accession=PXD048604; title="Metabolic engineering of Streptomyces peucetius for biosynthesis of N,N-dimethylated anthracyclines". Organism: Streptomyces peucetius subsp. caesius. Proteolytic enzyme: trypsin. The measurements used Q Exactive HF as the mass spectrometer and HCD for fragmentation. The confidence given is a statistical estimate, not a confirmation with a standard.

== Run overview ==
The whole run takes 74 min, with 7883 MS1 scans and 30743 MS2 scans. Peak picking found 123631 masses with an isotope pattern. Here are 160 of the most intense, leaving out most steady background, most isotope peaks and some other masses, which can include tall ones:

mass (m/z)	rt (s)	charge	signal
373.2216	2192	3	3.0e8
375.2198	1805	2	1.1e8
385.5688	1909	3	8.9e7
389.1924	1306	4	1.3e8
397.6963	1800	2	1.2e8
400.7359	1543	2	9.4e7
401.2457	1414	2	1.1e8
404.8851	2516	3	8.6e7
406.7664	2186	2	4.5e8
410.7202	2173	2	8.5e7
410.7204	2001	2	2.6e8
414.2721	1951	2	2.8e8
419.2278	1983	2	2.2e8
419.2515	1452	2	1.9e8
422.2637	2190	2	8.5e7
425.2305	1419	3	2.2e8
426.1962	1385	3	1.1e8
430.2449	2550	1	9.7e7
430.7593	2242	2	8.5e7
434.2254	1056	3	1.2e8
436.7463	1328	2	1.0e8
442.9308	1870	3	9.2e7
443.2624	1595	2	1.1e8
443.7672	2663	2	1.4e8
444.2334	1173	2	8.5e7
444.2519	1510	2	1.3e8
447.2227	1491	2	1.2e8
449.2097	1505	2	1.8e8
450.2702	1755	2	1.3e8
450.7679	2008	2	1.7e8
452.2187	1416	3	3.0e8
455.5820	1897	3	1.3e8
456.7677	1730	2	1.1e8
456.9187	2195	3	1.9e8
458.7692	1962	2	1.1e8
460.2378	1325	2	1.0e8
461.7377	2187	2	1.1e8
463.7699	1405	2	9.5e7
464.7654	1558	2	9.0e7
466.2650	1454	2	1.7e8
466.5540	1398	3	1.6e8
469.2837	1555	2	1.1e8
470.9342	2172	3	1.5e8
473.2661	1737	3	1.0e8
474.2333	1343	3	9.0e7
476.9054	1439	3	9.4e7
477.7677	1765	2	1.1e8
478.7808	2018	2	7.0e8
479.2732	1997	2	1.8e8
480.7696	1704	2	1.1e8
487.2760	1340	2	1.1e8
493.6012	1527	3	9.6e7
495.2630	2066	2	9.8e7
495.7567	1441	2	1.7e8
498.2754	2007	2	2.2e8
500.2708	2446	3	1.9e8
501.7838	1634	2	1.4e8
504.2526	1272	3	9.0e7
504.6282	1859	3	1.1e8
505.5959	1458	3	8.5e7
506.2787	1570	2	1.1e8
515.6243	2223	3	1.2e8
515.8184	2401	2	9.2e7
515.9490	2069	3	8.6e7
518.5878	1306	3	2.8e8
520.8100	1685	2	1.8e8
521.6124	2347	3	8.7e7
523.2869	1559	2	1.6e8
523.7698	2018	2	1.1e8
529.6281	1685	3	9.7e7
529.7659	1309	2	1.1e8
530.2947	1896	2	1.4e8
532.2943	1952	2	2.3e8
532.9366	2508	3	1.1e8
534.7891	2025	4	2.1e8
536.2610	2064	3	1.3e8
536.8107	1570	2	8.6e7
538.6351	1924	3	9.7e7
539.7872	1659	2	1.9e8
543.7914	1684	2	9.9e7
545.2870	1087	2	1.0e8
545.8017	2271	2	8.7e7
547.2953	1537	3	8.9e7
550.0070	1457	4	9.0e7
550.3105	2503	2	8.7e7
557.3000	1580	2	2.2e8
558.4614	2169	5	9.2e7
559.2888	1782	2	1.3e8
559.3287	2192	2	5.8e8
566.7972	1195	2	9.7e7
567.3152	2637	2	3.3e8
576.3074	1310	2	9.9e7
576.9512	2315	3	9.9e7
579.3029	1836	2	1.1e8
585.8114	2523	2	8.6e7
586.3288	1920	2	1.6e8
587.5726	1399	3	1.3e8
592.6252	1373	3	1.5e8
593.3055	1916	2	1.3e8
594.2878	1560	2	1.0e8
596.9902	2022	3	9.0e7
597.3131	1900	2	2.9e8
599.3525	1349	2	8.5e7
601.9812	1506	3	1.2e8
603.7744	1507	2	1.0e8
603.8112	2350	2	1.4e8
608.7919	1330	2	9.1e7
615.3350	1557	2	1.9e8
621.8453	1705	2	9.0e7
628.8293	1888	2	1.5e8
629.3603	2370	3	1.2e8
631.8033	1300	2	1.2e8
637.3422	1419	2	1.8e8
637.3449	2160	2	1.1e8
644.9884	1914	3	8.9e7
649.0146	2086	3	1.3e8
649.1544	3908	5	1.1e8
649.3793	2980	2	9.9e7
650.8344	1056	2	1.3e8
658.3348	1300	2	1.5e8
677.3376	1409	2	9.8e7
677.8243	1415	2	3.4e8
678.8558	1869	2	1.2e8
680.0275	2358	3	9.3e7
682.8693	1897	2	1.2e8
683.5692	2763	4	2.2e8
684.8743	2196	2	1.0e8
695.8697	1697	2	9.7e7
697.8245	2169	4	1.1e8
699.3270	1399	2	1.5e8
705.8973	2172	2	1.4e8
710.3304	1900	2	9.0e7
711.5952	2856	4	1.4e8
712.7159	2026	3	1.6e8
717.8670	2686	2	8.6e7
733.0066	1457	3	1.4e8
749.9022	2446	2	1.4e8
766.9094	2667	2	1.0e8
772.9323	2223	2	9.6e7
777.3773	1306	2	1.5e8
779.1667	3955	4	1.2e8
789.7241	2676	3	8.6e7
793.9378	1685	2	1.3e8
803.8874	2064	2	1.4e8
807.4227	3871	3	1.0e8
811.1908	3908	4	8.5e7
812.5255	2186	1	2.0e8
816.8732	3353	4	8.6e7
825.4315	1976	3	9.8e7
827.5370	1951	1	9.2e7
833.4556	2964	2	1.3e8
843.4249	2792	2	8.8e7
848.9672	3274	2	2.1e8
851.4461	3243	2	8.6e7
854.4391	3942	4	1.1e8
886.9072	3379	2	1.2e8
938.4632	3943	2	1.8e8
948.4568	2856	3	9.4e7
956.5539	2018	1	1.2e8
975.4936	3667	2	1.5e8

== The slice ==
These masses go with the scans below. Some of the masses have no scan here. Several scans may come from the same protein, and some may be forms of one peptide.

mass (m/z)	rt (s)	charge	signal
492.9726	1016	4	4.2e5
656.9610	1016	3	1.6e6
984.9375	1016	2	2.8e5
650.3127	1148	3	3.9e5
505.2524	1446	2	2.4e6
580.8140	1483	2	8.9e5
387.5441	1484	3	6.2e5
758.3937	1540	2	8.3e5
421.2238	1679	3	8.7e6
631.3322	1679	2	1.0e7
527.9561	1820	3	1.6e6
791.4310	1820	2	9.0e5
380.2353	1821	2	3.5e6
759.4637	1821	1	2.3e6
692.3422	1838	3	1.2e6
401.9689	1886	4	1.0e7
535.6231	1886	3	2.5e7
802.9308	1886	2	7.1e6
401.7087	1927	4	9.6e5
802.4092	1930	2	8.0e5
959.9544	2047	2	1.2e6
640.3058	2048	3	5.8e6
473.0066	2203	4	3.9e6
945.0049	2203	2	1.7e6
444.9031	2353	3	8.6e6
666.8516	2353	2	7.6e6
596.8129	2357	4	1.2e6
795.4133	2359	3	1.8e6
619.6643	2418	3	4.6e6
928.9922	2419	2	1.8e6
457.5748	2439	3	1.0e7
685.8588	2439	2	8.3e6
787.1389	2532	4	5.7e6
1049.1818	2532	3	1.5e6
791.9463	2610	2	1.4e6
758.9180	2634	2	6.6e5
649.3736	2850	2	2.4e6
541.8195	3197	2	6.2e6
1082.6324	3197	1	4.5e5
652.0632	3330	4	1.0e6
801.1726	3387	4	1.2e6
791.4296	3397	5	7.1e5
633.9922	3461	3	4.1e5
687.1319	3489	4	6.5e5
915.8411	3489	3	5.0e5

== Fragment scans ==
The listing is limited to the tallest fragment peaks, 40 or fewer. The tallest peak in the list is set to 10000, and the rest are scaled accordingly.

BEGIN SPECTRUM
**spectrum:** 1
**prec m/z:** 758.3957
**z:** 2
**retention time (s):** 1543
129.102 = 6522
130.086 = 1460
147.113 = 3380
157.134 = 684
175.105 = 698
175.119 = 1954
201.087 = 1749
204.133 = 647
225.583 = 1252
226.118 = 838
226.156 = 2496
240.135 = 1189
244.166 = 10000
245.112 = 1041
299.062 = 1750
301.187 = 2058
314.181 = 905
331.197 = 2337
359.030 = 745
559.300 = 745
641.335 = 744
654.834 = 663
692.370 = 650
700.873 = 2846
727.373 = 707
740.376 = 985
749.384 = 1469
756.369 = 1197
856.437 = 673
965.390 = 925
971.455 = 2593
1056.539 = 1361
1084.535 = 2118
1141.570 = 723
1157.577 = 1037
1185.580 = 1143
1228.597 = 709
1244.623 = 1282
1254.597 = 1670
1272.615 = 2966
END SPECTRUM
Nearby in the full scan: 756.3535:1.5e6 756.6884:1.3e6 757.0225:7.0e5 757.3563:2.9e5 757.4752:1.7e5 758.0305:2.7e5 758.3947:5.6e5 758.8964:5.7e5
Match: DQQRLDSGAITSPK
Estimated confidence: 0.99
What each peak is:
  129.102 y1-18
  130.086 y1-17
  147.113 y1
  226.156 y2-18
  244.166 y2
  331.197 y3
  641.335 b5
  692.370 y13-17^2
  700.873 y13^2
  749.384 parent-18^2
  756.369 b6
  971.455 b9
  1056.539 a10
  1084.535 b10
  1185.580 b11
  1244.623 a12
  1254.597 b12-18
  1272.615 b12

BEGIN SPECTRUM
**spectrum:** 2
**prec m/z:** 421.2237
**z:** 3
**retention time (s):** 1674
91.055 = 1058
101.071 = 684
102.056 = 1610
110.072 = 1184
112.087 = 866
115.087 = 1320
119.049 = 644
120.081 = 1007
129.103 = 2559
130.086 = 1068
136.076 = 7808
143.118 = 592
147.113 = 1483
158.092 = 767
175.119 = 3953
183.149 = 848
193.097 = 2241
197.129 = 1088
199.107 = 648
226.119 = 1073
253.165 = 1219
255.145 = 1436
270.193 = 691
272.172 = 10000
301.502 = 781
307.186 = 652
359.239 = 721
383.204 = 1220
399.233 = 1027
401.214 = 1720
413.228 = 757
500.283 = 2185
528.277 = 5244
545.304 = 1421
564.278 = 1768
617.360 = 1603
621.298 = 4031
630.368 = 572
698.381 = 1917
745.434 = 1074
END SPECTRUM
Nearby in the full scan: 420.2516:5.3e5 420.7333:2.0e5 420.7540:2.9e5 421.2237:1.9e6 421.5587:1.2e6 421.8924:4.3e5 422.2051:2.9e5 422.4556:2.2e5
Match: IREELGYEPR
Estimated confidence: 0.99
What each peak is:
  102.056 immonium E
  112.087 immonium R-17
  136.076 immonium Y
  158.092 y1-17
  175.119 y1
  253.165 b2-17
  255.145 y2-17
  270.193 b2
  272.172 y2
  383.204 y3-18
  399.233 b3
  401.214 y3
  500.283 a4
  528.277 b4
  564.278 y4
  621.298 y5
  698.381 b6

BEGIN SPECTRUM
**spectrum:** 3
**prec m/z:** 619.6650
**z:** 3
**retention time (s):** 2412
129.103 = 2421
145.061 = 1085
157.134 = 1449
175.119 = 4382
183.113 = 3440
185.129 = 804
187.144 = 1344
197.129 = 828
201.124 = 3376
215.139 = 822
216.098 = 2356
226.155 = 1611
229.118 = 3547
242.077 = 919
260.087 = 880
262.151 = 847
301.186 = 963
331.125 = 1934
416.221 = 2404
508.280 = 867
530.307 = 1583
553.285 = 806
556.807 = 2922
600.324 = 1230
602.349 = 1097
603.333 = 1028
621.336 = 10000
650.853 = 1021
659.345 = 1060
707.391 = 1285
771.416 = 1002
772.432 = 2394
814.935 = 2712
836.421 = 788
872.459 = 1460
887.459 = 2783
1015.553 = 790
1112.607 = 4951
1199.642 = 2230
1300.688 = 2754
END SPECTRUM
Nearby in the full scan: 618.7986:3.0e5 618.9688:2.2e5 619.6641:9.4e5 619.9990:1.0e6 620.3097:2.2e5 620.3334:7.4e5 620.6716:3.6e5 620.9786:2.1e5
Match: LDSGAITSPKDLENLQR
Estimated confidence: 0.99
What each peak is:
  145.061 int(SG)
  157.134 int(AI-28)
  175.119 y1
  185.129 int(AI)
  187.144 int(IT-28)
  197.129 int(IT-18)
  201.124 a2
  215.139 int(IT)
  216.098 int(SGA)
  226.155 int(PK)
  229.118 b2
  242.077 int(DSG-18)
  260.087 int(DSG)
  331.125 int(DSGA)
  508.280 y8^2
  530.307 y4
  556.807 y9^2
  600.324 y10^2
  650.853 y11^2
  659.345 y5
  707.391 y12^2
  771.416 y14^2
  772.432 y6
  814.935 y15^2
  887.459 y7
  1015.553 y8
  1112.607 y9
  1199.642 y10
  1300.688 y11

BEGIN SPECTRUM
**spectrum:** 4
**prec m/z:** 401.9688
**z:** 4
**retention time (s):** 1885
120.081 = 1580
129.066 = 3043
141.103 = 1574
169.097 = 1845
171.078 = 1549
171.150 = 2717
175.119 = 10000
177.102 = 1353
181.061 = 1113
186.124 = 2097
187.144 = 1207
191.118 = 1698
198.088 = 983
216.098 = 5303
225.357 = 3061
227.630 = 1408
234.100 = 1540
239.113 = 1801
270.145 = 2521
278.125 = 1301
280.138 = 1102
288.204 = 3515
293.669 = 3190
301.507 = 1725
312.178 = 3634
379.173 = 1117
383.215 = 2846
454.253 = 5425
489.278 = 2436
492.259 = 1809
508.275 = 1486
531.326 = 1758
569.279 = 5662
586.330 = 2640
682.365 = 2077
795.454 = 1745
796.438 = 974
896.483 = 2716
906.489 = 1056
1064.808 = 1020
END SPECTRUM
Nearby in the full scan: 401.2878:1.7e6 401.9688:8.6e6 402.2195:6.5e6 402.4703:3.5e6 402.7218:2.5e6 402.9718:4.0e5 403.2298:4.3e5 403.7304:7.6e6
Match: TNVVGTHTLIDAAHR
Estimated confidence: 0.99
What each peak is:
  175.119 y1
  198.088 b2-18
  216.098 b2
  227.630 y4^2
  239.113 int(TH)
  312.178 y2
  383.215 y3
  454.253 y4
  508.275 y9-18^2
  569.279 y5
  682.365 y6
  795.454 y7

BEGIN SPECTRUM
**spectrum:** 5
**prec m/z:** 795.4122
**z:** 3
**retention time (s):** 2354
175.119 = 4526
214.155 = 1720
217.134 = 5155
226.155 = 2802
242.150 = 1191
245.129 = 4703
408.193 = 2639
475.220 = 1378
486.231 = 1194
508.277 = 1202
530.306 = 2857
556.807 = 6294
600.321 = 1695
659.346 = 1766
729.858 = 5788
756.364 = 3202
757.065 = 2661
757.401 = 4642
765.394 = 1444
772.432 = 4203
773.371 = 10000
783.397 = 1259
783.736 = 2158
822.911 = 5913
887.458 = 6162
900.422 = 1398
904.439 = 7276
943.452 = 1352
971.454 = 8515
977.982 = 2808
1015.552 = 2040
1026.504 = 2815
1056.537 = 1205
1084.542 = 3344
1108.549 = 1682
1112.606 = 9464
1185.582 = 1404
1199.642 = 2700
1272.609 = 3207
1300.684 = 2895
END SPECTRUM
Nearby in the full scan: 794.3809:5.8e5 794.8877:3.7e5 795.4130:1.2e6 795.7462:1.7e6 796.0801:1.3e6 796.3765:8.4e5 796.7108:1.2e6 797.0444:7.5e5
Compared with scan 3, the neutral mass is about 527.24 Da heavier. The peaks in common include scan 3's y7, y8, y8^2, y9, y9^2, y10, y10^2 and y11. Shifted by that mass: that scan's b2 to 756.364 (b6 here).
Match: DQQRLDSGAITSPKDLENLQR
Estimated confidence: 0.99
What each peak is:
  175.119 y1
  214.155 int(LQ-28)
  226.155 int(PK)
  242.150 int(LQ)
  486.231 b9^2
  508.277 y8^2
  530.306 y4
  556.807 y9^2
  600.321 y10^2
  659.346 y5
  756.364 b6
  757.065 y20^3
  757.401 y20^3 iso1
  772.432 y6
  887.458 y7
  900.422 b8
  971.454 b9
  1015.552 y8
  1056.537 a10
  1084.542 b10
  1112.606 y9
  1185.582 b11
  1199.642 y10
  1272.609 b12
  1300.684 y11

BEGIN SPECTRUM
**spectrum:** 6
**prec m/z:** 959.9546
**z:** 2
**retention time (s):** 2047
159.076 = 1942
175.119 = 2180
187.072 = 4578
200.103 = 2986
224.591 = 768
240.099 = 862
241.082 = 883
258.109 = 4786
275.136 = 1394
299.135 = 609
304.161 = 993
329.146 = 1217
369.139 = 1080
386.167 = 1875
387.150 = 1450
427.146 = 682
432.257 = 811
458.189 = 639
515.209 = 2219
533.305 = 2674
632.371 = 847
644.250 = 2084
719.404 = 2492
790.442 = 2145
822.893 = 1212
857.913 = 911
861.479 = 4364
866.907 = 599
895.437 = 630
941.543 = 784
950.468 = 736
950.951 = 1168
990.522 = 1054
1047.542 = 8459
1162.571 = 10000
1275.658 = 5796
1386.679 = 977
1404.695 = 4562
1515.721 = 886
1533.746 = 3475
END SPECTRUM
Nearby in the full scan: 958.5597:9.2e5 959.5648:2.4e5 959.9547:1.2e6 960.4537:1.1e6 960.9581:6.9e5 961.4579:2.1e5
Match: DAAQEEIDGEAASVTKER
Estimated confidence: 0.99
What each peak is:
  159.076 a2
  175.119 y1
  187.072 b2
  200.103 int(AQ)
  240.099 b3-18
  258.109 b3
  304.161 y2
  329.146 int(AQE)
  369.139 b4-17
  386.167 b4
  387.150 int(QEE)
  432.257 y3
  458.189 int(AQEE)
  515.209 b5
  533.305 y4
  632.371 y5
  644.250 b6
  719.404 y6
  790.442 y7
  822.893 y15-17^2
  857.913 y16-18^2
  861.479 y8
  950.951 parent-18^2
  990.522 y9
  1047.542 y10
  1162.571 y11
  1275.658 y12
  1386.679 y13-18
  1404.695 y13
  1515.721 y14-18
  1533.746 y14

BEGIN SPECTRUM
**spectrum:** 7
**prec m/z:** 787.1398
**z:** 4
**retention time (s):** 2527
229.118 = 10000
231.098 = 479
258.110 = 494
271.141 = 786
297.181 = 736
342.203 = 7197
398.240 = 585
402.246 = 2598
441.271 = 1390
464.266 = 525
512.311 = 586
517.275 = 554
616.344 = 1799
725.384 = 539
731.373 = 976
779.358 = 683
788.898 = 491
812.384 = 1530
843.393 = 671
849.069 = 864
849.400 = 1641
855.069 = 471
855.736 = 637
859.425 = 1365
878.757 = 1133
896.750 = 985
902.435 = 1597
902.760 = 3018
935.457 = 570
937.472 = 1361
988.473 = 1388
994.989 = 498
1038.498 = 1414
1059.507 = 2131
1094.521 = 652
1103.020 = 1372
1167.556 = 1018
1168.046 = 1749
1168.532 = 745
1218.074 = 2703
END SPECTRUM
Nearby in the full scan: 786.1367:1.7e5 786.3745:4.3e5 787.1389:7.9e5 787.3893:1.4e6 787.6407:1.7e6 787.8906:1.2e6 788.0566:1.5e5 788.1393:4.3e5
Match: DLLVAAQTEESDTAREQTKAEQDVDQVR
Estimated confidence: 0.99
What each peak is:
  229.118 b2
  231.098 int(TE)
  258.110 int(EQ)
  271.141 int(AAQ)
  342.203 b3
  402.246 y3
  441.271 b4
  512.311 b5
  517.275 y4
  616.344 y5
  731.373 y6
  812.384 y21^3
  855.069 y22^3
  859.425 y7
  878.757 y23^3
  902.435 y24^3
  935.457 y25^3
  937.472 y16^2
  988.473 y8
  994.989 y17^2
  1038.498 y18^2
  1059.507 y9
  1094.521 y19-17^2
  1103.020 y19^2
  1167.556 y20^2
  1218.074 y21^2

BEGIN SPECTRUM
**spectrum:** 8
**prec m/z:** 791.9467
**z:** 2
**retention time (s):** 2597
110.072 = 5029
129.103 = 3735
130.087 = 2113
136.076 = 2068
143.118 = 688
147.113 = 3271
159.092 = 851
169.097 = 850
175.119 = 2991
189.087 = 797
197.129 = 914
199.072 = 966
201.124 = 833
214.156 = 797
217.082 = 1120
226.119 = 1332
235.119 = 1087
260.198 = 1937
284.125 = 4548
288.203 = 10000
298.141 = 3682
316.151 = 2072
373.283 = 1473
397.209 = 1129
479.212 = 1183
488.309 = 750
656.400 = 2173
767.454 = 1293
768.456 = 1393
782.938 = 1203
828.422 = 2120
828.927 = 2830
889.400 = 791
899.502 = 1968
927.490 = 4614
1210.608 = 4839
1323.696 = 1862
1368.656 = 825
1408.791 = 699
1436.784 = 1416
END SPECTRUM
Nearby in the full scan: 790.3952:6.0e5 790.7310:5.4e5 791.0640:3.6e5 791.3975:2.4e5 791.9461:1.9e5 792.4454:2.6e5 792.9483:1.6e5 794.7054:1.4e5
Match: EREVVAGSVPADLLK
Estimated confidence: 0.98
What each peak is:
  129.103 y1-18
  130.087 y1-17
  147.113 y1
  260.198 y2
  284.125 int(PAD)
  373.283 y3
  397.209 int(PADL)
  488.309 y4
  656.400 y6
  782.938 parent-18^2
  828.422 b8
  899.502 a9
  927.490 b9
  1210.608 b12
  1323.696 b13
  1408.791 a14
  1436.784 b14

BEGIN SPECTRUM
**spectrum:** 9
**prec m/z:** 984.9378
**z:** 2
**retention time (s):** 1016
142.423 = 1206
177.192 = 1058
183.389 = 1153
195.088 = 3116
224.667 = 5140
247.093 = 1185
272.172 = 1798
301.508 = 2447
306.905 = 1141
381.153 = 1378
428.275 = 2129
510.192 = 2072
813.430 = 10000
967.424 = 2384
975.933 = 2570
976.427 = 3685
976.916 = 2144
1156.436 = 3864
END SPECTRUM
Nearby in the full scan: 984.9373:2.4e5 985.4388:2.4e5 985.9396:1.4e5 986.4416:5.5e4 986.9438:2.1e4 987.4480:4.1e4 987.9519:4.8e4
Match: GHGEETTAEEDGAQERPR
Estimated confidence: 0.90
What each peak is:
  195.088 b2
  272.172 y2
  381.153 b4
  428.275 y3
  510.192 b5
  813.430 y7
  975.933 parent-18^2
  976.427 parent-17^2
  1156.436 b11

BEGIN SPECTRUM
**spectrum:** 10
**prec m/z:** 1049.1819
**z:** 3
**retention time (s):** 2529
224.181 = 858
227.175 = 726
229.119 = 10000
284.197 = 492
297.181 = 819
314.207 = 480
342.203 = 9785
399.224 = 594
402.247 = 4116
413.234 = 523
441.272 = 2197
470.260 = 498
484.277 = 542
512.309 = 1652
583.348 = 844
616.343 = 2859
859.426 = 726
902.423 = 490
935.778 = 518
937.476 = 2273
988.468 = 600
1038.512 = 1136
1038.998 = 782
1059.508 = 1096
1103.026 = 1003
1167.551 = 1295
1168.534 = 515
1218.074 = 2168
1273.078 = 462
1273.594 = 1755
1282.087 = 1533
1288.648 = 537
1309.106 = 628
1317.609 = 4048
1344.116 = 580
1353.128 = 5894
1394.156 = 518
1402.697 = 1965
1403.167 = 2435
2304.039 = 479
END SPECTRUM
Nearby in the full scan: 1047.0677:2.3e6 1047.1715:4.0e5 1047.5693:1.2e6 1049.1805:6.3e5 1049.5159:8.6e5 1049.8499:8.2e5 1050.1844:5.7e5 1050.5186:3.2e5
The same neutral mass as scan 7, at another charge and at about the same time. Shared peaks include scan 7's y7, y8, y9, y16^2, y18^2, y19^2, y20^2 and y21^2.
Match: DLLVAAQTEESDTAREQTKAEQDVDQVR
Estimated confidence: 0.99
What each peak is:
  227.175 int(LL)
  229.119 b2
  284.197 int(LVA)
  314.207 a3
  342.203 b3
  402.247 y3
  441.272 b4
  512.309 b5
  583.348 b6
  616.343 y5
  859.426 y7
  937.476 y16^2
  988.468 y8
  1038.512 y18^2
  1059.508 y9
  1103.026 y19^2
  1167.551 y20^2
  1218.074 y21^2
  1273.078 y22-18^2
  1273.594 y22-17^2
  1282.087 y22^2
  1288.648 y11
  1309.106 y23-17^2
  1317.609 y23^2
  1344.116 y24-18^2
  1353.128 y24^2
  1394.156 y25-17^2

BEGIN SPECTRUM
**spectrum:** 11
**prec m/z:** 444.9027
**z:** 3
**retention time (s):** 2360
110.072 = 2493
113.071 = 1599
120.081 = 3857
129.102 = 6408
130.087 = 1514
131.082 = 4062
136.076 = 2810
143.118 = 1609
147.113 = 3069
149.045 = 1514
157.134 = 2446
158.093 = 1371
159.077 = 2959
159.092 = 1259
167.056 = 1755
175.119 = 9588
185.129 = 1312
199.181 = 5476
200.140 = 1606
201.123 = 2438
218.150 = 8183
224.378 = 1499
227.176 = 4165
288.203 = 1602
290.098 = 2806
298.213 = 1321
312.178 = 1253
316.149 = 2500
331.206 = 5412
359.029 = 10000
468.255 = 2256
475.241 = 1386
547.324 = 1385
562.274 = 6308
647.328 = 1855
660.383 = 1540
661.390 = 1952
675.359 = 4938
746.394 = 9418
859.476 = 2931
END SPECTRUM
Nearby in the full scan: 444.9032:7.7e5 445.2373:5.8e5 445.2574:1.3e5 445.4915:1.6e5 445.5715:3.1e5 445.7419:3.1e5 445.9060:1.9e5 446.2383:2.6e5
Match: ASSDLIALSYHR
Estimated confidence: 0.99
What each peak is:
  110.072 immonium H
  131.082 a2
  136.076 immonium Y
  158.093 y1-17
  159.077 b2
  175.119 y1
  290.098 int(SSD)
  298.213 int(LIA)
  312.178 y2
  316.149 int(SDL)
  475.241 y3
  562.274 y4
  675.359 y5
  746.394 y6
  859.476 y7

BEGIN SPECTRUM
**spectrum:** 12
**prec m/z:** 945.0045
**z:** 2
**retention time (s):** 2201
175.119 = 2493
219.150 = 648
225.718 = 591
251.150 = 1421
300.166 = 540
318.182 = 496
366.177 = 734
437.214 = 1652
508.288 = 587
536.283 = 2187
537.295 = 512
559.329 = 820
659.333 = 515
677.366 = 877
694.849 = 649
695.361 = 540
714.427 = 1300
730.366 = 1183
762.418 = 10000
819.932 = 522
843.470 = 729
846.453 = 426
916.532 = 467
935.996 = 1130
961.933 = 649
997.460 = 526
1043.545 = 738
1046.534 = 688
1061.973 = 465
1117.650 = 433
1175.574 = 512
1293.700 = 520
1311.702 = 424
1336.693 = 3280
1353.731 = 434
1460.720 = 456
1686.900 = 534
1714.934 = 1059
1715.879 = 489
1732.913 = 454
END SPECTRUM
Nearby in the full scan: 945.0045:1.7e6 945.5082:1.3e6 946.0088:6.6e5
Match: LHDAVPGRAEEAAAAIAAR
Estimated confidence: 0.99
What each peak is:
  175.119 y1
  251.150 b2
  300.166 y3-17
  366.177 b3
  437.214 b4
  508.288 a5
  536.283 b5
  659.333 b13^2
  677.366 y14^2
  694.849 b14^2
  714.427 y8
  730.366 b15^2
  762.418 y16^2
  819.932 y17^2
  843.470 y9
  846.453 b8
  935.996 parent-18^2
  1043.545 y11
  1046.534 b10
  1175.574 b11
  1336.693 y14-17
  1353.731 y14

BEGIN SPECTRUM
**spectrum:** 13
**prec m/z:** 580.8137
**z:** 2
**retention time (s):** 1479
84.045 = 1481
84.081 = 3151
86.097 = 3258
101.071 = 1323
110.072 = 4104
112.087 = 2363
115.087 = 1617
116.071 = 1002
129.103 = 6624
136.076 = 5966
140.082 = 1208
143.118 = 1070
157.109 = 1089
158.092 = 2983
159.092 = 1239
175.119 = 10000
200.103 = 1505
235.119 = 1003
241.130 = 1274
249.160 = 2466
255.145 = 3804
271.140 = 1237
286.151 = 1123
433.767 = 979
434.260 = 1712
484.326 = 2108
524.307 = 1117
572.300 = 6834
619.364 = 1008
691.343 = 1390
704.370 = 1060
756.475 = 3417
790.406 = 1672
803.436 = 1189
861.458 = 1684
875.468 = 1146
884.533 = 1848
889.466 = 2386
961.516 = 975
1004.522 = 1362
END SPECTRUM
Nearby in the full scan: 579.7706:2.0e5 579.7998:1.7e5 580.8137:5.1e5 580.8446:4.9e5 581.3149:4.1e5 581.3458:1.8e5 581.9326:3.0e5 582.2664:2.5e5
Match: REALGGAYAPR
Estimated confidence: 0.99
What each peak is:
  84.045 immonium E-18
  86.097 immonium L/I
  112.087 immonium R-17
  136.076 immonium Y
  157.109 y1-18
  158.092 y1-17
  175.119 y1
  255.145 y2-17
  286.151 b2
  572.300 parent-17^2
  691.343 y7
  861.458 a9
  875.468 y9
  889.466 b9
  1004.522 y10

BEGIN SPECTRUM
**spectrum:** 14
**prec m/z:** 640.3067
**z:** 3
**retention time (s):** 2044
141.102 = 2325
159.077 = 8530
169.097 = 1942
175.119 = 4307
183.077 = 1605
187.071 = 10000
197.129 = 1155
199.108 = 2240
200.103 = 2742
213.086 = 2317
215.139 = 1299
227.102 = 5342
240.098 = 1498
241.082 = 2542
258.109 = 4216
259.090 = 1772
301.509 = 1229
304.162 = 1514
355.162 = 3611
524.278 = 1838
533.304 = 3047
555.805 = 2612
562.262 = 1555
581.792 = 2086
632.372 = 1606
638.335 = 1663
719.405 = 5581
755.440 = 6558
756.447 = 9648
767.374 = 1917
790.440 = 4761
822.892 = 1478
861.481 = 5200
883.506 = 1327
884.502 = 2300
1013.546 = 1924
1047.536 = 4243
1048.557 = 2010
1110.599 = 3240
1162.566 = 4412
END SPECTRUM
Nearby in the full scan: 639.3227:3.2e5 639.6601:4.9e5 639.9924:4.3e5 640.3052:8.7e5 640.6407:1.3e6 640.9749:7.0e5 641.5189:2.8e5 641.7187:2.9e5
Same neutral mass as scan 6, in a different charge state and at about the same time. Recurring here: that scan's y2, y4, y5, y6, y7, y8, y10 and y11.
Match: DAAQEEIDGEAASVTKER
Estimated confidence: 0.99
What each peak is:
  159.077 a2
  175.119 y1
  187.071 b2
  200.103 int(AQ)
  240.098 b3-18
  258.109 b3
  304.162 y2
  524.278 y10^2
  533.304 y4
  581.792 y11^2
  632.372 y5
  638.335 y12^2
  719.405 y6
  767.374 y14^2
  790.440 y7
  822.892 y15-17^2
  861.481 y8
  1047.536 y10
  1162.566 y11

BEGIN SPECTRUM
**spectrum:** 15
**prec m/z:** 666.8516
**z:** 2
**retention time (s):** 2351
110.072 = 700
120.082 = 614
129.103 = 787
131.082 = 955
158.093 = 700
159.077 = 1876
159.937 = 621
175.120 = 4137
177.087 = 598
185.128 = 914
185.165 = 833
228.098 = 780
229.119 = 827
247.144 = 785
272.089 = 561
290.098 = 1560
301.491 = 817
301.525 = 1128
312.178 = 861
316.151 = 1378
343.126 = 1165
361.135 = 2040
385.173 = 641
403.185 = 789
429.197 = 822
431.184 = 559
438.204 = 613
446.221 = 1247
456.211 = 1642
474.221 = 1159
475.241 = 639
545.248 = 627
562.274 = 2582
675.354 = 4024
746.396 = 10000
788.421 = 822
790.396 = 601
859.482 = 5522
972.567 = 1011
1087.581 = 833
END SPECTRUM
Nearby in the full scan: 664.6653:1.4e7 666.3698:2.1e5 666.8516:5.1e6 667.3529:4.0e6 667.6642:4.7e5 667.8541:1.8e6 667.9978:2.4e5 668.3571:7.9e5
The same neutral mass as scan 11, in a different charge state and at about the same time. The peaks in common include that scan's b2, y1, y2, y3, y4, y5, y6 and y7.
Match: ASSDLIALSYHR
Estimated confidence: 0.99
What each peak is:
  110.072 immonium H
  131.082 a2
  158.093 y1-17
  159.077 b2
  175.120 y1
  185.128 int(IA)
  228.098 b3-18
  229.119 int(DL)
  272.089 int(SSD-18)
  290.098 int(SSD)
  312.178 y2
  316.151 int(SDL)
  343.126 b4-18
  361.135 b4
  403.185 int(SSDL)
  456.211 b5-18
  474.221 b5
  475.241 y3
  545.248 y4-17
  562.274 y4
  675.354 y5
  746.396 y6
  859.482 y7
  972.567 y8
  1087.581 y9

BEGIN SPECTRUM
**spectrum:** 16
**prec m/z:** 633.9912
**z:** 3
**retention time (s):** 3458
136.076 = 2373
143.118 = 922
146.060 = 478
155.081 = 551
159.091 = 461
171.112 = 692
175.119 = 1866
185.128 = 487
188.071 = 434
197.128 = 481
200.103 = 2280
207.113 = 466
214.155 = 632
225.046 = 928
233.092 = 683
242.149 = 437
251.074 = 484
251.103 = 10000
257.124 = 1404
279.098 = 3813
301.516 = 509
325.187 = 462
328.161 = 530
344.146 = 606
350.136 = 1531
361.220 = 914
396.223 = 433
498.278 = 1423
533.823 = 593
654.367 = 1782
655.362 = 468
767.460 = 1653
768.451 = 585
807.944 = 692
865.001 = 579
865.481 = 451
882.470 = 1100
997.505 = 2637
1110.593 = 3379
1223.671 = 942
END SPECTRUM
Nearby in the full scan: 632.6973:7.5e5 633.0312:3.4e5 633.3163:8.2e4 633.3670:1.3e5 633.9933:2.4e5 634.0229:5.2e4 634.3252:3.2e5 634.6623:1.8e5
Match: DYAAGAQILDDLGVHSVR
Estimated confidence: 0.99
What each peak is:
  136.076 immonium Y
  143.118 int(LG-28)
  171.112 int(LG)
  175.119 y1
  200.103 int(AQ)
  214.155 int(QI-28)
  242.149 int(QI)
  251.103 a2
  257.124 int(GAQ)
  279.098 b2
  328.161 int(AGAQ)
  344.146 int(LDD)
  350.136 b3
  361.220 y3
  498.278 y4
  654.367 y6
  767.460 y7
  882.470 y8
  997.505 y9
  1110.593 y10
  1223.671 y11

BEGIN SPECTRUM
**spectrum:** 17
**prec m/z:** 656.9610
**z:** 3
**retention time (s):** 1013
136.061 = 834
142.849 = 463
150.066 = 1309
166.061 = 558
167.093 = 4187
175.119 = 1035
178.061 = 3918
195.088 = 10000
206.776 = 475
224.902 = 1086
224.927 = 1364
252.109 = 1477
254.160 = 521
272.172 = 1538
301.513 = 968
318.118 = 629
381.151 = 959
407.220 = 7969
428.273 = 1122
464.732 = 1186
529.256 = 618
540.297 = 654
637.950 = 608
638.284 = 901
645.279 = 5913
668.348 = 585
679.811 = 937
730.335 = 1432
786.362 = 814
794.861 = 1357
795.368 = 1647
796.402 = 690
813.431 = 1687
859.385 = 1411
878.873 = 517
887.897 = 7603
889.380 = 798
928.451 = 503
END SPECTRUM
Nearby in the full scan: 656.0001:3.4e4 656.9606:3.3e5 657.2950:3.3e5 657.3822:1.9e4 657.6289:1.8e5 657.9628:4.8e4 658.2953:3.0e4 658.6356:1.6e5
Same neutral mass as scan 9, in a different charge state and at about the same time. Shared peaks include that scan's b2, b4, y2, y3 and y7.
Match: GHGEETTAEEDGAQERPR
Estimated confidence: 0.99
What each peak is:
  167.093 a2
  175.119 y1
  195.088 b2
  252.109 b3
  254.160 y2-18
  272.172 y2
  381.151 b4
  407.220 y7^2
  428.273 y3
  464.732 y8^2
  529.256 y9^2
  637.950 y17^3
  638.284 y17^3 iso1
  668.348 y5-17
  679.811 y12^2
  730.335 y13^2
  794.861 y14^2
  795.368 y14^2 iso1
  796.402 y7-17
  813.431 y7
  859.385 y15^2
  887.897 y16^2
  928.451 y8

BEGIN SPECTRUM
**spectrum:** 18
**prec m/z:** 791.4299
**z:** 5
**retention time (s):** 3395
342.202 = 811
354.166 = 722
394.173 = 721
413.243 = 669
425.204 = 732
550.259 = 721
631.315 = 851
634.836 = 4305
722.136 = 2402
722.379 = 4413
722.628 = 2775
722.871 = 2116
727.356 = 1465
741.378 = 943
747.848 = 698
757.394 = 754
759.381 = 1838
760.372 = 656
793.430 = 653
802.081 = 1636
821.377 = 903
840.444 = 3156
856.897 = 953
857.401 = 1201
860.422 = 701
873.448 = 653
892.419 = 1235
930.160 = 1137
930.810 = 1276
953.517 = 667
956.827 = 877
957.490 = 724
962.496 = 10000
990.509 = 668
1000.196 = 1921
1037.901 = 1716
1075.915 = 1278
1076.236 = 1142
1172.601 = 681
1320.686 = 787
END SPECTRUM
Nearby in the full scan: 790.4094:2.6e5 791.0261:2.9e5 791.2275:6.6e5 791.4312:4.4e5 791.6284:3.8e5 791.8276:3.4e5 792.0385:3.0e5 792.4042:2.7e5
Match: VIEAEGQILLPGLVDLHTHLREPGREDSETVLTGTR isolated at M+2
Estimated confidence: 0.90
What each peak is:
  342.202 b3
  413.243 b4
  727.356 b7
  759.381 y14^2
  802.081 y21^3
  840.444 b8
  873.448 y23^3
  930.160 y25^3
  953.517 b9
  962.496 y26^3
  1000.196 y27^3
  1037.901 y28^3

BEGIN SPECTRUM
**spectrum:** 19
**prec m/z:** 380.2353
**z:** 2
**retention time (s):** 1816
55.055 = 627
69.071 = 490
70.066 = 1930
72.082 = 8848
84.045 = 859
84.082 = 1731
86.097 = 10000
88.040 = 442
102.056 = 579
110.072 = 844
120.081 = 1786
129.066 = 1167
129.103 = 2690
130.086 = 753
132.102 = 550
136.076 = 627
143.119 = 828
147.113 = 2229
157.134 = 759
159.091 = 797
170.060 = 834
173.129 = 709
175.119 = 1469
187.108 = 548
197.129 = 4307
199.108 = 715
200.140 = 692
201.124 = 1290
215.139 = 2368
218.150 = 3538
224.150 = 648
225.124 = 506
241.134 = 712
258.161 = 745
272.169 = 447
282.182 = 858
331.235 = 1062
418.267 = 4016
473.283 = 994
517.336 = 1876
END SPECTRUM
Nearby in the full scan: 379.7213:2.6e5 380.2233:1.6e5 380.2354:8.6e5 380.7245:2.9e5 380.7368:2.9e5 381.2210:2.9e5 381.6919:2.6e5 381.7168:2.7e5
Match: EIVSLAK
Estimated confidence: 0.95
What each peak is:
  72.082 immonium V
  84.045 immonium E-18
  84.082 immonium K-17
  86.097 immonium L/I
  102.056 a1
  129.103 y1-18
  130.086 y1-17
  147.113 y1
  187.108 int(VS)
  200.140 y2-18
  201.124 y2-17
  215.139 a2
  218.150 y2
  225.124 b2-18
  331.235 y3
  418.267 y4
  517.336 y5

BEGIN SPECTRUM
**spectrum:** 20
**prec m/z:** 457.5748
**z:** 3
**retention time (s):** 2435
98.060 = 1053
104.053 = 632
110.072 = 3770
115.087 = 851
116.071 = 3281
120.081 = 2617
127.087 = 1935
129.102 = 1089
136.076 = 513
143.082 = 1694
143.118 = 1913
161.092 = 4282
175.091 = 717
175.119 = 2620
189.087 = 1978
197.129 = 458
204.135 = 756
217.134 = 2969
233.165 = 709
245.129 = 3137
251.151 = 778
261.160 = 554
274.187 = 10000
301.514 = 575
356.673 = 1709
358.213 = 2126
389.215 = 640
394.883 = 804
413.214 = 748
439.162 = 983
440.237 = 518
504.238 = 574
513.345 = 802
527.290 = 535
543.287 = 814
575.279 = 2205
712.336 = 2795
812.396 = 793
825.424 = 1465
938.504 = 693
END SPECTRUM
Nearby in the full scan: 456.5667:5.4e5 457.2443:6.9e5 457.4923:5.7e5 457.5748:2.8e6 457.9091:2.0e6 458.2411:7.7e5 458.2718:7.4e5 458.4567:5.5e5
Match: TSPFLLHADDVR
Estimated confidence: 0.99
What each peak is:
  110.072 immonium H
  120.081 immonium F
  161.092 a2
  175.119 y1
  189.087 b2
  217.134 int(PF-28)
  233.165 int(FL-28)
  245.129 int(PF)
  251.151 int(LH)
  261.160 int(FL)
  274.187 y2
  356.673 y6^2
  358.213 int(PFL)
  389.215 y3
  394.883 y10^3
  413.214 y7^2
  504.238 y4
  543.287 y9^2
  575.279 y5
  712.336 y6
  825.424 y7
  938.504 y8

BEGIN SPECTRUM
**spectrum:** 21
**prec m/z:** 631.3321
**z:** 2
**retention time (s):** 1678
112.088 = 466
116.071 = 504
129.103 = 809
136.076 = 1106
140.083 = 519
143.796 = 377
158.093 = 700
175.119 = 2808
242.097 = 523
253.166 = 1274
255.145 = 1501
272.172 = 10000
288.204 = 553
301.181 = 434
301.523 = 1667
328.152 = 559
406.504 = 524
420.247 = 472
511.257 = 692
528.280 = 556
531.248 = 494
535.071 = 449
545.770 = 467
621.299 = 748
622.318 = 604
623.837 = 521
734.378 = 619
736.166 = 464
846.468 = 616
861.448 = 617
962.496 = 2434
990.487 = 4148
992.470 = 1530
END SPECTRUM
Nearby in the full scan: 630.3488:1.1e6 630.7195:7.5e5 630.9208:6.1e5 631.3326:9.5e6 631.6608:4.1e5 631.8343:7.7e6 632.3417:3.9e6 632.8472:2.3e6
The same neutral mass as scan 2, in a different charge state and at about the same time. Recurring here: scan 2's b4, y1, y2 and y5.
Match: IREELGYEPR
Estimated confidence: 0.99
What each peak is:
  112.088 immonium R-17
  136.076 immonium Y
  158.093 y1-17
  175.119 y1
  253.166 b2-17
  255.145 y2-17
  272.172 y2
  511.257 b4-17
  528.280 b4
  621.299 y5
  734.378 y6
  861.448 b7
  962.496 a8
  990.487 b8
  992.470 y8

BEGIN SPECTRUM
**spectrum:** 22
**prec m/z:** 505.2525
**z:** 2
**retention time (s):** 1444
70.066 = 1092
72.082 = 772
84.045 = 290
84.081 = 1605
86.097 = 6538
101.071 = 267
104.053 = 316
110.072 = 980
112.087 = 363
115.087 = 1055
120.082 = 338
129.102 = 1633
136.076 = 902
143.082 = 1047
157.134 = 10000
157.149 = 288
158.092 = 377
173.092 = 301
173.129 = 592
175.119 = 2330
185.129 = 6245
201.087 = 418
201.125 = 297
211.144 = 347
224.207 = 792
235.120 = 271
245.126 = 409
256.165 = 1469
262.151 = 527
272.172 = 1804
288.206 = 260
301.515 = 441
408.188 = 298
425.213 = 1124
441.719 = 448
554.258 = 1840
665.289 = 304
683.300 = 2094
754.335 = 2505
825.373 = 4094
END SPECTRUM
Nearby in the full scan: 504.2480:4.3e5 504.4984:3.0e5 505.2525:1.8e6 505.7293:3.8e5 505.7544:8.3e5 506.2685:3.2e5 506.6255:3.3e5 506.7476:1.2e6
Match: ALAAEEYSR
Estimated confidence: 0.99
What each peak is:
  84.045 immonium E-18
  86.097 immonium L/I
  112.087 immonium R-17
  115.087 int(AA-28)
  136.076 immonium Y
  143.082 int(AA)
  157.134 a2
  158.092 y1-17
  173.092 int(AE-28)
  175.119 y1
  185.129 b2
  201.087 int(AE)
  245.126 y2-17
  256.165 b3
  262.151 y2
  408.188 y3-17
  425.213 y3
  554.258 y4
  665.289 y5-18
  683.300 y5
  754.335 y6
  825.373 y7

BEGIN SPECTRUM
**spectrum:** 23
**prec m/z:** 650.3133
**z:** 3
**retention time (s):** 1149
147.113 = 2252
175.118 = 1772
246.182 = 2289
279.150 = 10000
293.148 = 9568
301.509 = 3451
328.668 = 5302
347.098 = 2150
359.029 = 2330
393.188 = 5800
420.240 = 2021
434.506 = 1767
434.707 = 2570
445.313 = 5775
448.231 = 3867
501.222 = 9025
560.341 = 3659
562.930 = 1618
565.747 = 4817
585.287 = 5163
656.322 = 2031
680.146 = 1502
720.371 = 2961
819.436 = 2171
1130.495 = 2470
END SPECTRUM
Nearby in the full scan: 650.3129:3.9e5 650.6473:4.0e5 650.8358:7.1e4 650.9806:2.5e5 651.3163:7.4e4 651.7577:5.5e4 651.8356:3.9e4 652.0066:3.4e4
Match: RQYHAETDEVC(+57.02)N(+0.98)AKVK
Estimated confidence: 0.98
What each peak is:
  147.113 y1
  246.182 y2
  293.148 b4^2
  328.668 b5^2
  393.188 b6^2
  434.707 b7-18^2
  445.313 y4
  448.231 b3
  501.222 b8^2
  560.341 y5
  565.747 b9^2
  585.287 b4
  656.322 b5
  720.371 y6
  819.436 y7
  1130.495 b9

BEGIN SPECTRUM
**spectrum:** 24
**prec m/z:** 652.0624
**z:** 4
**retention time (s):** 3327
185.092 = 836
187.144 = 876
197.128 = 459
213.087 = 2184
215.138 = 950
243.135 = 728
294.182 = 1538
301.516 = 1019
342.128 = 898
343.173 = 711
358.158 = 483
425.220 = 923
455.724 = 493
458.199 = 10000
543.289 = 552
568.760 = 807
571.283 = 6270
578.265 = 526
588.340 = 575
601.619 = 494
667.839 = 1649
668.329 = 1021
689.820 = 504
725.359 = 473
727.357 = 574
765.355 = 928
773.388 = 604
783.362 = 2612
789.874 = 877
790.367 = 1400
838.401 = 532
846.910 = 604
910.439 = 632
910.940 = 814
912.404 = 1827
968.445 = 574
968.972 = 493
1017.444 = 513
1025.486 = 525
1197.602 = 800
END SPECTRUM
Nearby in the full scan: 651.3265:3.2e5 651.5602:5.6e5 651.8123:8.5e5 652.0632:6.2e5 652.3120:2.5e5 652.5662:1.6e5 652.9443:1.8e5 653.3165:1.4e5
Match: DRADIPDELEDHLRYPQDMFK isolated at M+2
Estimated confidence: 0.99
What each peak is:
  185.092 int(PD-28)
  213.087 int(PD)
  215.138 int(EL-28)
  243.135 int(EL)
  294.182 y2
  342.128 int(PDE)
  343.173 b3
  358.158 int(DEL)
  425.220 y3
  458.199 b4
  543.289 a5
  568.760 b10-18^2
  571.283 b5
  667.839 y10^2
  668.329 b6
  725.359 y11^2
  765.355 y6
  783.362 b7
  789.874 y12^2
  838.401 b14^2
  910.940 y14^2
  912.404 b8
  968.445 b16^2
  1025.486 b9
  1197.602 y9

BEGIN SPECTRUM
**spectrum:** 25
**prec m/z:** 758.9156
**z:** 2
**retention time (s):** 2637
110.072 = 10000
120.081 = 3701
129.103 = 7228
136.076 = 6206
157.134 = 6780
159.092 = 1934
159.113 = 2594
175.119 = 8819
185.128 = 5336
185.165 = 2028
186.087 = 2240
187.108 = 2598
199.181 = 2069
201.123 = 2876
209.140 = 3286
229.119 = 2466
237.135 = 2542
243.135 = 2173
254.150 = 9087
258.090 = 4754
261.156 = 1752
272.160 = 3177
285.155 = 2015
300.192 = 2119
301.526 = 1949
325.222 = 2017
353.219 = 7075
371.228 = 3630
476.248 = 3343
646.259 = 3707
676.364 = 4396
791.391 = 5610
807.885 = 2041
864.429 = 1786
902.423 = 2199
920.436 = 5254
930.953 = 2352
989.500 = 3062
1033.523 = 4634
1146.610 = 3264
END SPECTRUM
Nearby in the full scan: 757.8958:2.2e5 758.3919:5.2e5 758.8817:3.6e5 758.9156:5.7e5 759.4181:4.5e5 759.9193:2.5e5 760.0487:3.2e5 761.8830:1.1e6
Match: AISVIIEN(+0.98)SLSQNK
Estimated confidence: 0.99
What each peak is:
  129.103 y1-18
  157.134 a2
  159.113 int(SV-28)
  185.128 b2
  187.108 int(SV)
  201.123 int(IS)
  243.135 int(IE)
  254.150 b3-18
  261.156 y2
  272.160 b3
  300.192 int(ISV)
  353.219 b4-18
  371.228 b4
  476.248 y4
  676.364 y6
  791.391 y7
  902.423 y8-18
  920.436 y8
  1033.523 y9
  1146.610 y10

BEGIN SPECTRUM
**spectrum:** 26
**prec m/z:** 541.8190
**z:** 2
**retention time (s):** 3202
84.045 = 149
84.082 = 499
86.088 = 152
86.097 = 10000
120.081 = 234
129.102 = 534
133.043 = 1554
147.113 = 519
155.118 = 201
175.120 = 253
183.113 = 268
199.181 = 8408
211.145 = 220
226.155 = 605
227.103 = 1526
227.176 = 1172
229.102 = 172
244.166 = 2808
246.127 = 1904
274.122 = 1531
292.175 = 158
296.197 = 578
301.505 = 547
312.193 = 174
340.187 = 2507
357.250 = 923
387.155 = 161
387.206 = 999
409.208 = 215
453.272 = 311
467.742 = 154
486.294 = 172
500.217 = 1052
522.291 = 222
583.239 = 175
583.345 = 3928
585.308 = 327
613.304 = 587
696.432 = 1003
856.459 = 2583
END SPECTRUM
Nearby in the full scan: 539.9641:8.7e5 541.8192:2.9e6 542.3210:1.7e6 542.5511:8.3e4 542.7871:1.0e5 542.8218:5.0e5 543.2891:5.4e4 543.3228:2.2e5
Match: LIC(+57.02)LPELPK
Estimated confidence: 0.99
What each peak is:
  84.045 immonium E-18
  84.082 immonium K-17
  86.097 immonium L/I
  129.102 y1-18
  133.043 immonium C(cam)
  147.113 y1
  199.181 a2
  211.145 int(LP)
  226.155 y2-18
  227.103 int(PE)
  227.176 b2
  244.166 y2
  246.127 int(IC(+57.02)-28)
  274.122 int(IC(+57.02))
  292.175 y5^2
  340.187 int(LPE)
  357.250 y3
  387.206 b3
  453.272 int(LPEL)
  486.294 y4
  500.217 int(C(+57.02)LPE)
  583.345 y5
  696.432 y6
  856.459 y7

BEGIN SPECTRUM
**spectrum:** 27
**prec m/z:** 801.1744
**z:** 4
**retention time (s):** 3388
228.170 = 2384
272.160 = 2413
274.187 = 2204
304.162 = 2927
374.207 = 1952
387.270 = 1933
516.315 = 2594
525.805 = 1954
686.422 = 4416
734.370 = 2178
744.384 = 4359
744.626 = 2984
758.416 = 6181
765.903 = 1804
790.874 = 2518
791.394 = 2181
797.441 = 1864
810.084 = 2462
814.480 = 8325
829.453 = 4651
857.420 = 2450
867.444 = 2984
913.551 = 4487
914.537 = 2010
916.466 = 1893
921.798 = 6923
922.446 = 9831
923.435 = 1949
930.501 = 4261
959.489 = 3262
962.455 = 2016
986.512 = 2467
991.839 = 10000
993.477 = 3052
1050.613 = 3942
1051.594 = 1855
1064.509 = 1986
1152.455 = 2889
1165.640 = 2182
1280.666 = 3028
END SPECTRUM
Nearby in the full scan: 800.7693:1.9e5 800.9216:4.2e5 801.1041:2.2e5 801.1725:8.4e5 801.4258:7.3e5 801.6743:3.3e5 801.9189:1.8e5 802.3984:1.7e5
Match: KVPLYGDGGNVRDWLHIDDHVQGIELVR isolated at M+1
Estimated confidence: 0.98
What each peak is:
  228.170 b2
  274.187 y2
  374.207 int(PLY)
  387.270 y3
  516.315 y4
  525.805 y9^2
  686.422 y6
  765.903 y13^2
  797.441 y7-17
  810.084 y21^3
  814.480 y7
  867.444 y23^3
  913.551 y8
  921.798 y24^3
  959.489 y25^3
  991.839 y26^3
  1050.613 y9
  1165.640 y10
  1280.666 y11

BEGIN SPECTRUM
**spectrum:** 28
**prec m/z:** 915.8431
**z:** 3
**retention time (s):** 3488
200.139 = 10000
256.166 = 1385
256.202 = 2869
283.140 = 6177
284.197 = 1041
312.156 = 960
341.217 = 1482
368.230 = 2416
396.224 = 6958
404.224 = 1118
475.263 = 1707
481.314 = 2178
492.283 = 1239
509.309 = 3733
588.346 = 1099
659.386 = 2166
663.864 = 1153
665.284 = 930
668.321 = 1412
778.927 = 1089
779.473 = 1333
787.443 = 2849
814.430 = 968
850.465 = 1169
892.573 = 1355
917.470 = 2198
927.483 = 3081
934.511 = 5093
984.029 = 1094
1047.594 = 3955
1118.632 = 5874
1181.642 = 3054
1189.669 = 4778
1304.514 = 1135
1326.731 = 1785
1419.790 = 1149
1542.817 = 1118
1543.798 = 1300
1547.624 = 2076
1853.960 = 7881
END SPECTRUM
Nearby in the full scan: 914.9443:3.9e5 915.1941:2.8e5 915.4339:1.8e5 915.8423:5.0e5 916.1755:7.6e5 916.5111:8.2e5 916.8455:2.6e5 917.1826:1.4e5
Match: ALAKPGQIIPVDSEHAALFQALAAGTR
Estimated confidence: 0.99
What each peak is:
  200.139 int(AK)
  256.166 b3
  283.140 int(PGQ)
  312.156 int(PVD)
  396.224 int(PGQI)
  404.224 y4
  475.263 y5
  481.314 b5
  509.309 int(PGQII)
  588.346 y6
  659.386 y7
  663.864 y13^2
  778.927 b15^2
  779.473 b8
  787.443 y8
  892.573 b9
  927.483 y18^2
  934.511 y9
  984.029 y19^2
  1047.594 y10
  1118.632 y11
  1181.642 y23^2
  1189.669 y12
  1326.731 y13
  1419.790 b14
  1542.817 y15
  1853.960 y18

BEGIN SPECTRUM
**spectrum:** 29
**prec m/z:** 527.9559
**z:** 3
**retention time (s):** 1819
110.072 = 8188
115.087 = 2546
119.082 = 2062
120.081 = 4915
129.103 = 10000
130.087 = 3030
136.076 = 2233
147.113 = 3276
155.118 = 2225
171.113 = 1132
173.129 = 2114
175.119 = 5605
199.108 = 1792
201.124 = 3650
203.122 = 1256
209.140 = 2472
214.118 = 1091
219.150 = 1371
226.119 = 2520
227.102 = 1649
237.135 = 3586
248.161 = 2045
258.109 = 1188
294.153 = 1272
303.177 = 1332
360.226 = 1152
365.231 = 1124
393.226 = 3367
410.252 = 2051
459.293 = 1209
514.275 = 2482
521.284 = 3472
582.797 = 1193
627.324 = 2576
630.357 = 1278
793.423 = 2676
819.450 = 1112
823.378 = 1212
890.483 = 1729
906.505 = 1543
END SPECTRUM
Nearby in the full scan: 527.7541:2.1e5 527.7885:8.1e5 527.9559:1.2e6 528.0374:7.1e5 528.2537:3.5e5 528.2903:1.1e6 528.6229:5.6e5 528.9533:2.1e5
Match: KSLPEHAEIESLTK
Estimated confidence: 0.90
What each peak is:
  110.072 immonium H
  129.103 y1-18
  130.087 y1-17
  147.113 y1
  199.108 b2-17
  248.161 y2
  514.275 y9^2
  627.324 y11^2
  819.450 y7
  890.483 y8

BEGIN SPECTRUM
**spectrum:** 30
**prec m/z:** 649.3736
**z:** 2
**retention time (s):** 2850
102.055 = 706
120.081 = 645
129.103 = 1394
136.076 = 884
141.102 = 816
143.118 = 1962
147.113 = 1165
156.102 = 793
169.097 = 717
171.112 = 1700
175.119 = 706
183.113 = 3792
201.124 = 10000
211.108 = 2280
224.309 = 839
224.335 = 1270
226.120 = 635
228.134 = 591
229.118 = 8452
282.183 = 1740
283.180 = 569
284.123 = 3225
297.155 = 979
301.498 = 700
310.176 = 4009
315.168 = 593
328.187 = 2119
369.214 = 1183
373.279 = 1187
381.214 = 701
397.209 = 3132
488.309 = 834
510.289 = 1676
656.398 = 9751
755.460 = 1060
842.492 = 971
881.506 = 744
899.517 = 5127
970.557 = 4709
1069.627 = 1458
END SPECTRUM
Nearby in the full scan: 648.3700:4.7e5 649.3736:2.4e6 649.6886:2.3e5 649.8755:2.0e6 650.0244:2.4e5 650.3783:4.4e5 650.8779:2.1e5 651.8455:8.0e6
Compared with scan 8, this peptide measures about 285.15 Da lighter. Recurring here: that scan's y1, y3, y4 and y6.
Match: EVVAGSVPADLLK
Estimated confidence: 0.99
What each peak is:
  102.055 a1
  129.103 y1-18
  141.102 int(PA-28)
  143.118 int(VA-28)
  147.113 y1
  169.097 int(PA)
  171.112 int(VA)
  201.124 a2
  211.108 b2-18
  228.134 int(VAG)
  229.118 b2
  284.123 int(PAD)
  310.176 b3-18
  315.168 int(VAGS)
  328.187 b3
  373.279 y3
  381.214 b4-18
  397.209 int(PADL)
  488.309 y4
  510.289 int(PADLL)
  656.398 y6
  755.460 y7
  842.492 y8
  881.506 y9-18
  899.517 y9
  970.557 y10
  1069.627 y11

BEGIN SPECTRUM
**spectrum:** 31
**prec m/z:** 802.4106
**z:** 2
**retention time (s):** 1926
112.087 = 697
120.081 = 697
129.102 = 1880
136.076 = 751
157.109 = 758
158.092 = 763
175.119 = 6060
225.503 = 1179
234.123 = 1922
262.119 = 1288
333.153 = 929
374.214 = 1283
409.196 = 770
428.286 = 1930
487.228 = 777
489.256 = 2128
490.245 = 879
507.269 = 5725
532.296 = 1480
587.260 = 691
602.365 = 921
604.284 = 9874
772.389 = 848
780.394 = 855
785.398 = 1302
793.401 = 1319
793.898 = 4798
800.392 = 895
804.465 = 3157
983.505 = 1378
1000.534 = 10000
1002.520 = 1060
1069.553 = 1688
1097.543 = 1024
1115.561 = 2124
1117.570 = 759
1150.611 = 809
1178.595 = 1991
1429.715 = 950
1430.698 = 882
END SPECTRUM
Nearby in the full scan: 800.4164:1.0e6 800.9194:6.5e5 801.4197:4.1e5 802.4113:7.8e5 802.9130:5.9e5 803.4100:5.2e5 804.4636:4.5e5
Match: NFARN(+0.98)GFTVAVHNR
Estimated confidence: 0.90
What each peak is:
  112.087 immonium R-17
  120.081 immonium F
  157.109 y1-18
  158.092 y1-17
  175.119 y1
  234.123 a2
  262.119 b2
  333.153 b3
  409.196 y3-17
  489.256 b4
  490.245 int(FARN(+0.98))
  587.260 b5-17
  604.284 b5
  793.401 parent-18^2
  793.898 parent-17^2
  983.505 y9-17
  1000.534 y9
  1097.543 y10-18
  1115.561 y10
  1178.595 b11

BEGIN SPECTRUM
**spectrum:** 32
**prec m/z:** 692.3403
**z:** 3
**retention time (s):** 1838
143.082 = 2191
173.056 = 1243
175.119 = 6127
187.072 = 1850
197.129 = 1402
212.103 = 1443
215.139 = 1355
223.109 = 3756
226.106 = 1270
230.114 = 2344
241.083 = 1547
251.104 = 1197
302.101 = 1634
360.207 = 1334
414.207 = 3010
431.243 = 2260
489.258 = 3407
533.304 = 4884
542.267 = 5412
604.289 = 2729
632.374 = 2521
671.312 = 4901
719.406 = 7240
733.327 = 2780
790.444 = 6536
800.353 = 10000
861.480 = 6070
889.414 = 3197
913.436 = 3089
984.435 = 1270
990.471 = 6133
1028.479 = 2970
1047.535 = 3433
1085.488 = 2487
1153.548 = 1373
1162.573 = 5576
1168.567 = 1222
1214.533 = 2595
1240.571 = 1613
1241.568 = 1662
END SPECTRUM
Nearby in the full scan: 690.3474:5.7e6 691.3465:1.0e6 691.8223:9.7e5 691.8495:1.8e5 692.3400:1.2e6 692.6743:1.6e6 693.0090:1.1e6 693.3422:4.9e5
Against scan 14, this peptide measures about 156.10 Da heavier. Shared peaks include scan 14's y1, y4, y5, y6, y7, y8, y10 and y11. Shifted by that mass: that scan's b3 to 414.207 (b4 here).
Match: RDAAQEEIDGEAASVTKER
Estimated confidence: 0.99
What each peak is:
  143.082 int(AA)
  173.056 int(DG)
  175.119 y1
  187.072 int(DA)
  212.103 int(AAS-18)
  230.114 int(AAS)
  302.101 int(DGE)
  360.207 y6^2
  414.207 b4
  431.243 y8^2
  533.304 y4
  542.267 b5
  632.374 y5
  671.312 b6
  719.406 y6
  790.444 y7
  800.353 b7
  861.480 y8
  913.436 b8
  1047.535 y10
  1085.488 b10
  1162.573 y11
  1214.533 b11

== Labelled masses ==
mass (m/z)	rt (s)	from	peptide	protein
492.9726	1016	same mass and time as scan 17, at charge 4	GHGEETTAEEDGAQERPR	-
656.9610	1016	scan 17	GHGEETTAEEDGAQERPR	-
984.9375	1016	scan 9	GHGEETTAEEDGAQERPR	-
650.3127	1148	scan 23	RQYHAETDEVC(+57.02)N(+0.98)AKVK	-
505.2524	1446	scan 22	ALAAEEYSR	-
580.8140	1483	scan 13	REALGGAYAPR	-
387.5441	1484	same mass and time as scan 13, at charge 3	REALGGAYAPR	-
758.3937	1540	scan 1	DQQRLDSGAITSPK	C4-type zinc ribbon domain-containing protein (A0ABY6IJV6)
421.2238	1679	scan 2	IREELGYEPR	rfbB
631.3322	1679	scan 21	IREELGYEPR	rfbB
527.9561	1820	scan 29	KSLPEHAEIESLTK	C4-type zinc ribbon domain-containing protein (A0ABY6IJV6)
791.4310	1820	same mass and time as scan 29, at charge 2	KSLPEHAEIESLTK	C4-type zinc ribbon domain-containing protein (A0ABY6IJV6)
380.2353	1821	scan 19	EIVSLAK	C4-type zinc ribbon domain-containing protein (A0ABY6IJV6)
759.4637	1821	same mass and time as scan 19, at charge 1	EIVSLAK	C4-type zinc ribbon domain-containing protein (A0ABY6IJV6)
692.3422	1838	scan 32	RDAAQEEIDGEAASVTKER	C4-type zinc ribbon domain-containing protein (A0ABY6IJV6)
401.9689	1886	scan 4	TNVVGTHTLIDAAHR	rfbB
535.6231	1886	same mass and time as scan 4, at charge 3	TNVVGTHTLIDAAHR	rfbB
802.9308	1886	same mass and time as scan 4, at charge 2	TNVVGTHTLIDAAHR	rfbB
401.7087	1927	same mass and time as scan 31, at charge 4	NFARN(+0.98)GFTVAVHNR	-
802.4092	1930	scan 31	NFARN(+0.98)GFTVAVHNR	-
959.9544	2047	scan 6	DAAQEEIDGEAASVTKER	C4-type zinc ribbon domain-containing protein (A0ABY6IJV6)
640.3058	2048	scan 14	DAAQEEIDGEAASVTKER	C4-type zinc ribbon domain-containing protein (A0ABY6IJV6)
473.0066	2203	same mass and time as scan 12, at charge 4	LHDAVPGRAEEAAAAIAAR	-
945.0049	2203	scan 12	LHDAVPGRAEEAAAAIAAR	-
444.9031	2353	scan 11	ASSDLIALSYHR	rfbB
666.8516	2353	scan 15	ASSDLIALSYHR	rfbB
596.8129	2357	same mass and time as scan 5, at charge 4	DQQRLDSGAITSPKDLENLQR	C4-type zinc ribbon domain-containing protein (A0ABY6IJV6)
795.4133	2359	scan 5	DQQRLDSGAITSPKDLENLQR	C4-type zinc ribbon domain-containing protein (A0ABY6IJV6)
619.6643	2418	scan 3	LDSGAITSPKDLENLQR	C4-type zinc ribbon domain-containing protein (A0ABY6IJV6)
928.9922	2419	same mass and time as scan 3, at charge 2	LDSGAITSPKDLENLQR	C4-type zinc ribbon domain-containing protein (A0ABY6IJV6)
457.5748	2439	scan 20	TSPFLLHADDVR	-
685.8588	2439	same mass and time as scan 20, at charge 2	TSPFLLHADDVR	-
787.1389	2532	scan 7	DLLVAAQTEESDTAREQTKAEQDVDQVR	C4-type zinc ribbon domain-containing protein (A0ABY6IJV6)
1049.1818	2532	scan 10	DLLVAAQTEESDTAREQTKAEQDVDQVR	C4-type zinc ribbon domain-containing protein (A0ABY6IJV6)
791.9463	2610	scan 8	EREVVAGSVPADLLK	C4-type zinc ribbon domain-containing protein (A0ABY6IJV6)
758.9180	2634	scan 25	AISVIIEN(+0.98)SLSQNK	-
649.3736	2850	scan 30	EVVAGSVPADLLK	C4-type zinc ribbon domain-containing protein (A0ABY6IJV6)
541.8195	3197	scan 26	LIC(+57.02)LPELPK	-
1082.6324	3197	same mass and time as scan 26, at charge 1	LIC(+57.02)LPELPK	-
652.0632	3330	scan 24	DRADIPDELEDHLRYPQDMFK isolated at M+2	-
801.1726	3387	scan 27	KVPLYGDGGNVRDWLHIDDHVQGIELVR isolated at M+1	rfbB
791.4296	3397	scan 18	VIEAEGQILLPGLVDLHTHLREPGREDSETVLTGTR isolated at M+2	-
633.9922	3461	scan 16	DYAAGAQILDDLGVHSVR	-
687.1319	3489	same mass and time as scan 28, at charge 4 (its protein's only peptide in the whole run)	ALAKPGQIIPVDSEHAALFQALAAGTR	dxr (rests on one peptide)
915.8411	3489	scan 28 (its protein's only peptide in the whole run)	ALAKPGQIIPVDSEHAALFQALAAGTR	dxr (rests on one peptide)

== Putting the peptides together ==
- Scans 1, 3, 5, 6, 7, 8, 10, 14, 19, 29, 30 and 32: 10 peptides of C4-type zinc ribbon domain-containing protein (OGH68_10120, A0ABY6IJV6). These scans cover residues 29-42, 49-76, 82-109 and 153-184 of its 247 residues.
- Scans 2, 4, 11, 15, 21 and 27: 4 peptides of dTDP-glucose 4,6-dehydratase (rfbB, A0ABY6I541). These scans cover residues 102-116, 156-167, 204-231 and 289-298 of its 328 residues.